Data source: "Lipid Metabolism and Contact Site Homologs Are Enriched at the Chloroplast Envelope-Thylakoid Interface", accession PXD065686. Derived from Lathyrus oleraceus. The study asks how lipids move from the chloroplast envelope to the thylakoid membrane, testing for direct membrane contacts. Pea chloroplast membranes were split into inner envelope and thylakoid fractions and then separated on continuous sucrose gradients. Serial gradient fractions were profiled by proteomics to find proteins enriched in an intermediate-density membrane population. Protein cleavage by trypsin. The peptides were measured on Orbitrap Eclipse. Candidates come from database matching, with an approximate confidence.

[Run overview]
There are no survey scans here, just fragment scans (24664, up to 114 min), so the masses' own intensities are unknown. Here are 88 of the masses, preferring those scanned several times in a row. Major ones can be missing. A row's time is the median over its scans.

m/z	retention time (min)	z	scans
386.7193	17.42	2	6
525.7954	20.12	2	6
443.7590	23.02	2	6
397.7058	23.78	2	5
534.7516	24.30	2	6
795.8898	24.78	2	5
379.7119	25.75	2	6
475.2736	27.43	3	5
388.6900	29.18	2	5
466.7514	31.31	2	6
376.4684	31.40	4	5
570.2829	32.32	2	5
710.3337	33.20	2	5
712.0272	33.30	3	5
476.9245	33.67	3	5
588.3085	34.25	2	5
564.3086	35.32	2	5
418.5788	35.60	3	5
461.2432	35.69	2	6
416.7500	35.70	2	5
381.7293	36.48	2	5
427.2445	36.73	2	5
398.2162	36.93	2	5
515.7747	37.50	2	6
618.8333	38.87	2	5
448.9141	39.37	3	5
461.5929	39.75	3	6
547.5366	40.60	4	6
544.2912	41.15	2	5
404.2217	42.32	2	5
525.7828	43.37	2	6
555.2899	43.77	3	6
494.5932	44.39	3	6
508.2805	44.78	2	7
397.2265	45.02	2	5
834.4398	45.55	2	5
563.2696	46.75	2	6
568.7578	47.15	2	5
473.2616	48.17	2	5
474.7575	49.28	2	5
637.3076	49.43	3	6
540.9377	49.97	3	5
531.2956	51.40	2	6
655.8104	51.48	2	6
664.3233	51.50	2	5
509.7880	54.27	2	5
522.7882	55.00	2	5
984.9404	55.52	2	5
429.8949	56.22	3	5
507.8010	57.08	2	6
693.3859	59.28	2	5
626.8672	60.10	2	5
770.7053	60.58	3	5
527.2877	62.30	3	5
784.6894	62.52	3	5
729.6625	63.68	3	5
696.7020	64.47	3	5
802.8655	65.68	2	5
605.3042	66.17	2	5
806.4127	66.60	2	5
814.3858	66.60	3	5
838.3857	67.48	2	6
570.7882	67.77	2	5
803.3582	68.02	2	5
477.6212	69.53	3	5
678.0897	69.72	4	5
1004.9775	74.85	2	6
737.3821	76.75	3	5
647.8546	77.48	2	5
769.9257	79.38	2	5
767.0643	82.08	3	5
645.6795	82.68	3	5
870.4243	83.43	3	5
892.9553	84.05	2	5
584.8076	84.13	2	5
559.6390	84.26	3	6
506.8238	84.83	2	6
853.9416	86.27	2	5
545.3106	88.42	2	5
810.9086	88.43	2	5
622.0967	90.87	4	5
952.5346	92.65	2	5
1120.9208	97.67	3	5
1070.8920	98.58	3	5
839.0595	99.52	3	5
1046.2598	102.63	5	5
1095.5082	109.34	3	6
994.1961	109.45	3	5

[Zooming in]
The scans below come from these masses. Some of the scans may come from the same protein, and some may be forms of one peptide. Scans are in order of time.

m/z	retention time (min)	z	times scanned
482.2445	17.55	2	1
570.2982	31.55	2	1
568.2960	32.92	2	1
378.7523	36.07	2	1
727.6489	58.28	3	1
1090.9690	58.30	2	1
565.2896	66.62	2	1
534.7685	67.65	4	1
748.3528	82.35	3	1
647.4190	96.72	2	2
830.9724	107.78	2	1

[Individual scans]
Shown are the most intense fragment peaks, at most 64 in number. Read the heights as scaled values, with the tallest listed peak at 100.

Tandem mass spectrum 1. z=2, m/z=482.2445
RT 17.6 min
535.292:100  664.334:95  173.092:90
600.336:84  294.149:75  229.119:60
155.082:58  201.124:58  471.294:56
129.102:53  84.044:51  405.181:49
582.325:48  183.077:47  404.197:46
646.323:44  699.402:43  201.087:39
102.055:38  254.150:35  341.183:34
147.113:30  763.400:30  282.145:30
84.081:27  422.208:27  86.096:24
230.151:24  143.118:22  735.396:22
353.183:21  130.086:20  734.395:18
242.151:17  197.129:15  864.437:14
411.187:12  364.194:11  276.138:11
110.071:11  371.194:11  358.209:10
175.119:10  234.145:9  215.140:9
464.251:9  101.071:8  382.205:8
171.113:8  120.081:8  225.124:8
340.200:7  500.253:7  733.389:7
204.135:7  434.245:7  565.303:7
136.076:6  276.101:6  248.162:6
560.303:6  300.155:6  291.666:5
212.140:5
Interpretation: EAVELQM(+15.99)K
ID confidence: high, 99%
Source protein: Proteasome subunit alpha type-3 (KIW84_011480, A0A9D5BF16)
Explained peaks:
535.29	y4
664.33	y5
173.09	a2
600.34	y5-CH4SO
294.15	y2
229.12	internal VE
201.12	internal VE-CO
471.29	y4-CH4SO
129.10	y1-H2O
84.04	imm(E-H2O)
405.18	y3-NH3
183.08	b2-H2O
404.20	y3-H2O
646.32	y5-H2O
699.40	y6-CH4SO
201.09	b2
102.06	a1
147.11	y1
763.40	y6
282.15	b3-H2O
84.08	imm(K-NH3)
422.21	y3
86.10	imm(L/I)
230.15	y2-CH4SO
143.12	internal AV-CO
353.18	internal ELQ-H2O
130.09	y1-NH3
242.15	internal LQ
411.19	b4-H2O
276.14	y2-H2O
371.19	internal ELQ
358.21	y3-CH4SO
101.07	imm(Q)
382.21	y6(2+)
171.11	internal AV
276.10	internal QM(+15.99)
300.16	b3

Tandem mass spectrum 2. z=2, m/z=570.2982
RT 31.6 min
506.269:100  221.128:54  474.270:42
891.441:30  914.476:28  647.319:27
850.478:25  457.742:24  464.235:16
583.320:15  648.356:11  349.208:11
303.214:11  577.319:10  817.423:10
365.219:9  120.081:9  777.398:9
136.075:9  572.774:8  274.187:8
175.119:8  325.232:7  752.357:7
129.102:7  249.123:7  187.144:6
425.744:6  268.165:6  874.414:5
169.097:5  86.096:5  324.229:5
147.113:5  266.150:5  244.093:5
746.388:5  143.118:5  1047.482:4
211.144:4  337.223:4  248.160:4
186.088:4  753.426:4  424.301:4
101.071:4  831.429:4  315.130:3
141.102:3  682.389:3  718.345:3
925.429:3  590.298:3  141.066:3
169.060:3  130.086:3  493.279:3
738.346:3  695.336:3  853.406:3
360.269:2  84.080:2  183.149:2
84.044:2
Interpretation: GAPPAVPM(+15.99)EVR
ID confidence: high, 99%
Source protein: Proteasome subunit alpha type-3 (KIW84_011480, A0A9D5BF16)
Explained peaks:
506.27	y9(2+)
474.27	y9-CH4SO(2+)
914.48	y8
647.32	y5
850.48	y8-CH4SO
457.74	y8(2+)
583.32	y5-CH4SO
817.42	y7
365.22	internal PPAV
274.19	y2
175.12	y1
425.74	y8-CH4SO(2+)
268.17	internal PAV
266.15	internal APP
746.39	y6
753.43	y7-CH4SO
101.07	a2
682.39	y6-CH4SO
493.28	b6
84.04	imm(E-H2O)
Looks chimeric with: TFNEALDTTK (2+), giving y1 147.11, y2 248.16, b2 249.12, y3 349.21, y4 464.24, y5 577.32, y6 648.36, y7 777.40, y8 891.44

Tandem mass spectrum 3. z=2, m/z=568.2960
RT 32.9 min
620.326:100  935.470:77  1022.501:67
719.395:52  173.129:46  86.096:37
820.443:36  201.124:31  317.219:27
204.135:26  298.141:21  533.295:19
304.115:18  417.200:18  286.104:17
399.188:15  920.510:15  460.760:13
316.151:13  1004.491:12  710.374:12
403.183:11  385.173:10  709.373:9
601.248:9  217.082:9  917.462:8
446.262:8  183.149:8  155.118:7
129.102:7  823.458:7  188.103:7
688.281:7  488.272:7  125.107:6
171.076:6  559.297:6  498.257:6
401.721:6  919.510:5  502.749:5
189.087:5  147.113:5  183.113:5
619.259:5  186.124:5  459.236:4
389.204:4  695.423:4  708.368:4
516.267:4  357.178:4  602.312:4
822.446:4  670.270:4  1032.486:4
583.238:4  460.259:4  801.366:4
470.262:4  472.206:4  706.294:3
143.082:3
Interpretation: LSDTVSSEIGK
ID confidence: high, 99%
Source protein: Protein vte6 (KIW84_056537, A0A9D4WYK1)
Explained peaks:
620.33	y6
935.47	y9
1022.50	y10
719.40	y7
173.13	a2
86.10	imm(L/I)
820.44	y8
201.12	b2
317.22	y3
204.14	y2
298.14	b3-H2O
533.30	y5
304.12	internal SDT
417.20	b4
286.10	internal SDT-H2O
399.19	b4-H2O
316.15	b3
1004.49	y10-H2O
403.18	internal SDTV
217.08	internal DT
917.46	y9-H2O
446.26	y4
129.10	y1-H2O
488.27	a5
559.30	prec-H2O(2+)
498.26	b5-H2O
401.72	y8-H2O(2+)
502.75	y10-H2O(2+)
189.09	internal DT-CO
147.11	y1
183.11	b2-H2O
186.12	y2-H2O
459.24	y9-H2O(2+)
389.20	a4
516.27	b5
602.31	y6-H2O
801.37	b8-H2O

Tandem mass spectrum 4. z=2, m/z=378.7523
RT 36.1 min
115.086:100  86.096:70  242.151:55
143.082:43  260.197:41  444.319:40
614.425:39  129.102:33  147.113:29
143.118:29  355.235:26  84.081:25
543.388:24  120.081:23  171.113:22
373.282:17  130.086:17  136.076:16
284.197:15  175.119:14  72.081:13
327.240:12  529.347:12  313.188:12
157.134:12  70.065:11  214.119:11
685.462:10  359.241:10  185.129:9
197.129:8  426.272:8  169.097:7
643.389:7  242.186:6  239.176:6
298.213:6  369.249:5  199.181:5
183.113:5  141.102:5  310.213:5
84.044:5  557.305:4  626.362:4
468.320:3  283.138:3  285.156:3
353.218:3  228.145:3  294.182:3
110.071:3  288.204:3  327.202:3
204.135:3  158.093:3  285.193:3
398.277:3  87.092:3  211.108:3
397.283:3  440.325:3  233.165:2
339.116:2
Interpretation: AAAVALLK
ID confidence: high, 99%
Source protein: Condensation domain-containing protein (KIW84_062241, A0A9D4W5W9)
Explained peaks:
115.09	a2
86.10	imm(L/I)
242.15	internal AAV
143.08	b2
260.20	y2
444.32	y4
614.43	y6
129.10	y1-H2O
147.11	y1
143.12	internal AV-CO
355.24	internal AVAL
84.08	imm(K-NH3)
543.39	y5
171.11	internal AV
373.28	y3
130.09	y1-NH3
284.20	internal VAL
72.08	imm(V)
313.19	b4
157.13	internal AL-CO
214.12	b3
685.46	y7
185.13	internal AL
242.19	y2-H2O
298.21	internal ALL
285.19	a4
397.28	internal VALL

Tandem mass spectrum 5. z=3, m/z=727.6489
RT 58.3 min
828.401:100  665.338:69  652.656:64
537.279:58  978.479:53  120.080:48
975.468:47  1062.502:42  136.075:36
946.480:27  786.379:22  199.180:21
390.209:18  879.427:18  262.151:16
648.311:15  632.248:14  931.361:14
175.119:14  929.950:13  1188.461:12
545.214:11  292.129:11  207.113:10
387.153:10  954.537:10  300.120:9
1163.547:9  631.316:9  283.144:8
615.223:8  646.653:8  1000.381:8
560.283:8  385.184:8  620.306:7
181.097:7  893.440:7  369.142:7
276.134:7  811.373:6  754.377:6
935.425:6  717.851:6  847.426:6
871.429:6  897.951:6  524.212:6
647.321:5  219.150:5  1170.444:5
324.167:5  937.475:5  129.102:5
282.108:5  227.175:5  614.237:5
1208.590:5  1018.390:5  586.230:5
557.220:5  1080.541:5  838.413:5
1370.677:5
Interpretation: VGNNC(+57.02)SPSDSTSFYQFQSR
ID confidence: high, 99%
Source protein: Proteasome subunit alpha type-3 (KIW84_011480, A0A9D5BF16)
Explained peaks:
828.40	y6
665.34	y5
537.28	y4
120.08	imm(F)
975.47	y7
1062.50	y8
136.08	imm(Y)
390.21	y3
262.15	y2
648.31	y5-NH3
632.25	b6
931.36	b9
175.12	y1
1188.46	b12-H2O
545.21	b5
292.13	internal YQ
387.15	internal SPSD
300.12	internal PSD
1163.55	y9
615.22	b6-NH3
1000.38	b10-H2O
385.18	b4
276.13	internal QF
811.37	y6-NH3
647.32	y5-H2O
324.17	y5-H2O(2+)
129.10	a2
282.11	internal PSD-H2O
614.24	b6-H2O
1018.39	b10

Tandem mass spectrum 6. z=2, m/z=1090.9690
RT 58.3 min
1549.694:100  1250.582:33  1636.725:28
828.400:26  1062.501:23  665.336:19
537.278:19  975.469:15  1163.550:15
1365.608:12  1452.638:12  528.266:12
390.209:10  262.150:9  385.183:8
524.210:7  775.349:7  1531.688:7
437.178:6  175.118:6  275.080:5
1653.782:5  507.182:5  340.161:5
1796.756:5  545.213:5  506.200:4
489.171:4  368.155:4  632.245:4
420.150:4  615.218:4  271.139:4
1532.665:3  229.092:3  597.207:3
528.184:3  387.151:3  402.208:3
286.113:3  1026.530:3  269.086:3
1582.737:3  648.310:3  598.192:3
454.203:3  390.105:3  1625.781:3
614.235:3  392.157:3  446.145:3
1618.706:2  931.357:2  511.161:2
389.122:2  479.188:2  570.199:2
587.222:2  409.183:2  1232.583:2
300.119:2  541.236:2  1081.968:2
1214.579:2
Same neutral mass as scan 5, in a different charge state and at about the same time. Shared peaks include scan 5's y2, y3, y4, y5, y6, y7, y8 and y9.
Interpretation: VGNNC(+57.02)SPSDSTSFYQFQSR
ID confidence: high, 99%
Source protein: Proteasome subunit alpha type-3 (KIW84_011480, A0A9D5BF16)
Explained peaks:
1549.69	y13
1250.58	y10
1636.73	y14
828.40	y6
1062.50	y8
665.34	y5
537.28	y4
975.47	y7
1163.55	y9
1365.61	y11
1452.64	y12
390.21	y3
262.15	y2
385.18	b4
775.35	y13(2+)
1531.69	y13-H2O
175.12	y1
275.08	internal NC(+57.02)
1796.76	y15
545.21	b5
368.16	b4-NH3
632.25	b6
615.22	b6-NH3
271.14	b3
1532.67	y13-NH3
229.09	internal NN
528.18	b5-NH3
387.15	internal SPSD
286.11	internal GNN
648.31	y5-NH3
614.24	b6-H2O
446.15	internal GNNC(+57.02)
1618.71	y14-H2O
931.36	b9
389.12	internal NNC(+57.02)
300.12	internal PSD
1081.97	prec-H2O(2+)

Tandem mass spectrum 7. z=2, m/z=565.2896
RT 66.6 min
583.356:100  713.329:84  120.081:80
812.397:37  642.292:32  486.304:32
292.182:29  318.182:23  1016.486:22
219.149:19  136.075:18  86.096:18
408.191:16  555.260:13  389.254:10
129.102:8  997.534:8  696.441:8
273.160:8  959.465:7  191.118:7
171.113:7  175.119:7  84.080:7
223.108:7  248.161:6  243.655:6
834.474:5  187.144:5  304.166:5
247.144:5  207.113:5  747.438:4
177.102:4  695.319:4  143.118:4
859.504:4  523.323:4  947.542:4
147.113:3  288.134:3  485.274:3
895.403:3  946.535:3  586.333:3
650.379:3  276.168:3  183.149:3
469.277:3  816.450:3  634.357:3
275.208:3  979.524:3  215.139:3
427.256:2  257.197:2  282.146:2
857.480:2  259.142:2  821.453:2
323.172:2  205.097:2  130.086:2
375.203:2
Interpretation: LGFVASFC(+57.02)TK
ID confidence: high, 99%
Source protein: Protein vte6 (KIW84_056537, A0A9D4WYK1)
Explained peaks:
713.33	y6
120.08	imm(F)
812.40	y7
642.29	y5
318.18	b3
1016.49	y9
219.15	internal FV-CO
86.10	imm(L/I)
408.19	y3
555.26	y4
129.10	y1-H2O
959.47	y8
171.11	b2
84.08	imm(K-NH3)
248.16	y2
304.17	internal GFV
247.14	internal FV
177.10	internal GF-CO
695.32	y6-H2O
143.12	a2
147.11	y1
205.10	internal GF
130.09	y1-NH3
375.20	internal GFVA
Looks chimeric with: KKFETLSYLPPLTR (3+), giving y1 175.12, b2 257.20, y2 276.17, y4 486.30, y5 583.36, b5 634.36, y6 696.44, b6 747.44, b7 834.47, y7 859.50, y8 946.54, b8 997.53

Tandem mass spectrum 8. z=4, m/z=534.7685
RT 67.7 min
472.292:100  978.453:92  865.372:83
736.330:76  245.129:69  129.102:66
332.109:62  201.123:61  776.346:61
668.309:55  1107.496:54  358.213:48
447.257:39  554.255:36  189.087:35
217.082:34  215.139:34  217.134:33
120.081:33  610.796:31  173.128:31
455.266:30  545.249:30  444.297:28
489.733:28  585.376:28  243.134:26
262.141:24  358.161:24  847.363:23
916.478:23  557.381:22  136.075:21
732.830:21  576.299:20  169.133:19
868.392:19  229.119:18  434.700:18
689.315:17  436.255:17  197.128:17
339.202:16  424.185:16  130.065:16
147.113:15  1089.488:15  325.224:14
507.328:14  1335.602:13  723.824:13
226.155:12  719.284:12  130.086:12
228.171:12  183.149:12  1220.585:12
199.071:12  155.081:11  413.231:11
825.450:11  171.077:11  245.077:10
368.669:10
Interpretation: KVPFISEDLELEC(+57.02)EGKDK
ID confidence: high, 99%
Source protein: Photosystem I reaction center subunit N, chloroplastic (KIW84_052037, A0A9D4WLL5)
Explained peaks:
472.29	b4
978.45	y8
865.37	y7
736.33	y6
245.13	internal PF
129.10	y1-H2O
332.11	internal SED
201.12	internal IS
776.35	y13(2+)
668.31	y11(2+)
1107.50	y9
358.21	internal PFI
447.26	y4
554.26	y9(2+)
189.09	internal SE-CO
217.08	internal SE
215.14	internal LE-CO
217.13	internal PF-CO
120.08	imm(F)
610.80	y10(2+)
173.13	internal IS-CO
455.27	b4-NH3
545.25	y9-H2O(2+)
444.30	a4
489.73	y8(2+)
585.38	b5
243.13	internal LE
262.14	y2
358.16	internal EDL
847.36	y7-H2O
916.48	b8
557.38	a5
732.83	y12(2+)
576.30	y5
169.13	internal VP-CO
229.12	internal DL
689.32	internal PFISED
197.13	internal VP
424.19	y7-H2O(2+)
147.11	y1
1089.49	y9-H2O
325.22	b3
1335.60	y11
723.82	y12-H2O(2+)
130.09	y1-NH3
228.17	b2
1220.59	y10
199.07	internal SE-H2O
245.08	internal ED
368.67	y6(2+)

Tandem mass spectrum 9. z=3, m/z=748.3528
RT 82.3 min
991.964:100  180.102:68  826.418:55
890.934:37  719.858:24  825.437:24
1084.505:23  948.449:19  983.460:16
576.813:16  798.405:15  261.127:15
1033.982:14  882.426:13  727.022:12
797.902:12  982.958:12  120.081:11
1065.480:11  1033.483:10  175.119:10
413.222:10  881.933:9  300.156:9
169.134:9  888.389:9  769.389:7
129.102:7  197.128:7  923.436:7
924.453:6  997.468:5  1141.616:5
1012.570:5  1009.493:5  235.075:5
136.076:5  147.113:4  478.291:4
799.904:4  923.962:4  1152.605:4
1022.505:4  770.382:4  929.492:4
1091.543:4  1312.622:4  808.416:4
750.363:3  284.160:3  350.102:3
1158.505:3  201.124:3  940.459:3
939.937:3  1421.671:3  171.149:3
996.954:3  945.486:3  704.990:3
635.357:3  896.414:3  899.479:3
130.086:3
Interpretation: IM(+15.99)SDEGGVGNDLVDFAEFRR
ID confidence: high, 99%
Source protein: Proteasome subunit alpha type-3 (KIW84_011480, A0A9D5BF16)
Explained peaks:
991.96	y18(2+)
826.42	y15(2+)
890.93	y16(2+)
719.86	y12(2+)
825.44	y6
948.45	y17(2+)
983.46	y18-NH3(2+)
576.81	y9(2+)
798.41	y14(2+) M+1
261.13	b2
1033.98	y19-CH4SO(2+) M+1
882.43	y16-NH3(2+)
727.02	prec-CH4SO(3+)
797.90	y14(2+)
982.96	y18-H2O(2+)
120.08	imm(F)
1065.48	y19(2+)
1033.48	y19-CH4SO(2+)
175.12	y1
413.22	y6(2+)
881.93	y16-H2O(2+)
769.39	y13(2+)
197.13	b2-CH4SO
923.44	y7-NH3
235.08	internal M(+15.99)S
478.29	y3
1022.51	y8-NH3
808.42	y6-NH3
284.16	b3-CH4SO
350.10	internal M(+15.99)SD
940.46	y7
939.94	y17-NH3(2+)
1421.67	y12-NH3

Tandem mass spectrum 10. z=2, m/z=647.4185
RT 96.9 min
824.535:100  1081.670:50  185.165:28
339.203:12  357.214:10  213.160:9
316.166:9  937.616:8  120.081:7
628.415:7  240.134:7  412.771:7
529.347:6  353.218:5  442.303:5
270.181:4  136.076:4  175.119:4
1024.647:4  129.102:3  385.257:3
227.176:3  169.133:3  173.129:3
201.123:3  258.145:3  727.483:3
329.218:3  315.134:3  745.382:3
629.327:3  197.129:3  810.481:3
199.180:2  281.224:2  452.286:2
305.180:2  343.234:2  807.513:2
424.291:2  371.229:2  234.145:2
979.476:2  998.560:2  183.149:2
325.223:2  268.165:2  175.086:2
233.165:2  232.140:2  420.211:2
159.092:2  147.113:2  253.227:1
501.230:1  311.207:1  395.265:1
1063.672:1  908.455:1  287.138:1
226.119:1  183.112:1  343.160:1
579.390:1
Interpretation: VIGSLPVVGLLAR
ID confidence: high, 99%
Source protein: Proteasome subunit alpha type-3 (KIW84_011480, A0A9D5BF16)
Explained peaks:
824.54	y8
1081.67	y11
185.17	a2
339.20	b4-H2O
357.21	b4
213.16	b2
937.62	y9
628.42	y6
240.13	internal IGS-H2O
412.77	y8(2+)
529.35	y5
353.22	internal PVVG
270.18	b3
175.12	y1
1024.65	y10
227.18	internal LL
169.13	internal PV-CO
173.13	internal SL-CO
201.12	internal SL
258.15	internal IGS
727.48	y7
329.22	a4
197.13	internal PV
199.18	internal LL-CO
452.29	b5-H2O
807.51	y8-NH3
371.23	internal IGSL
1063.67	y11-H2O
183.11	internal SL-H2O
579.39	internal PVVGLL

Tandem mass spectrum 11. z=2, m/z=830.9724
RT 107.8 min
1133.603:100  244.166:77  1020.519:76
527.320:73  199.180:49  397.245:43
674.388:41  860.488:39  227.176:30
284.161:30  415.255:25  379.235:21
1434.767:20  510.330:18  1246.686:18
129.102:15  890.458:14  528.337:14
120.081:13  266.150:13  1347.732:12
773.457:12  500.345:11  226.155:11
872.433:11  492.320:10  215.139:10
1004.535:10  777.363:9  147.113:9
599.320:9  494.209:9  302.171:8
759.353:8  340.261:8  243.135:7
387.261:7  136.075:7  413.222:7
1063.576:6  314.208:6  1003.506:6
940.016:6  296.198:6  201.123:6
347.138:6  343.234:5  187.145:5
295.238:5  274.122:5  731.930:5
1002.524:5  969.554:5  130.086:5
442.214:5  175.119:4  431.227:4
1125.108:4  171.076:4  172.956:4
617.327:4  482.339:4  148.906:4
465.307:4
Interpretation: LLSTILC(+57.02)SVFPSVPK
ID confidence: high, 99%
Source protein: Proteasome subunit alpha type-3 (KIW84_011480, A0A9D5BF16)
Explained peaks:
1133.60	y10
244.17	y2
1020.52	y9
527.32	y5
199.18	a2
397.25	b4-H2O
674.39	y6
860.49	y8
227.18	b2
284.16	internal PSV
415.26	b4
1434.77	y13
510.33	b5-H2O
1246.69	y11
129.10	y1-H2O
528.34	b5
120.08	imm(F)
266.15	internal PSV-H2O
1347.73	y12
773.46	y7
500.35	a5
226.16	y2-H2O
215.14	internal TI
147.11	y1
494.21	internal C(+57.02)SVF
302.17	internal LST
387.26	a4
314.21	b3
296.20	b3-H2O
201.12	internal LS
347.14	internal C(+57.02)SV
343.23	y3
187.15	internal TI-CO
274.12	internal LC(+57.02)
969.55	b9-H2O
130.09	y1-NH3
431.23	internal SVFP

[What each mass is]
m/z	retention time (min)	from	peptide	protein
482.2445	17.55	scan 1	EAVELQM(+15.99)K	Proteasome subunit alpha type-3 (A0A9D5BF16)
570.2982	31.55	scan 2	GAPPAVPM(+15.99)EVR	Proteasome subunit alpha type-3 (A0A9D5BF16)
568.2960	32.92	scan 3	LSDTVSSEIGK	Protein vte6 (A0A9D4WYK1)
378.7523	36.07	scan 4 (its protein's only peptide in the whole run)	AAAVALLK	Condensation domain-containing protein (A0A9D4W5W9) (rests on one peptide)
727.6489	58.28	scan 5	VGNNC(+57.02)SPSDSTSFYQFQSR	Proteasome subunit alpha type-3 (A0A9D5BF16)
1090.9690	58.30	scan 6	VGNNC(+57.02)SPSDSTSFYQFQSR	Proteasome subunit alpha type-3 (A0A9D5BF16)
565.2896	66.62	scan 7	LGFVASFC(+57.02)TK	Protein vte6 (A0A9D4WYK1)
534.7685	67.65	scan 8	KVPFISEDLELEC(+57.02)EGKDK	Photosystem I reaction center subunit N, chloroplastic (A0A9D4WLL5)
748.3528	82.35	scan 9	IM(+15.99)SDEGGVGNDLVDFAEFRR	Proteasome subunit alpha type-3 (A0A9D5BF16)
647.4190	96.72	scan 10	VIGSLPVVGLLAR	Proteasome subunit alpha type-3 (A0A9D5BF16)
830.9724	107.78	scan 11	LLSTILC(+57.02)SVFPSVPK	Proteasome subunit alpha type-3 (A0A9D5BF16)

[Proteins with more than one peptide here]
- Scans 1, 2, 5, 6, 9, 10 and 11: 6 peptides of Proteasome subunit alpha type-3 (KIW84_011480, A0A9D5BF16). These scans cover residues 89-121, 123-141, 206-216, 241-255 and 286-293 of its 305 residues.
- Scans 3 and 7: 2 peptides of Protein vte6 (KIW84_056537, A0A9D4WYK1). These scans cover residues 189-209 of its 321 residues.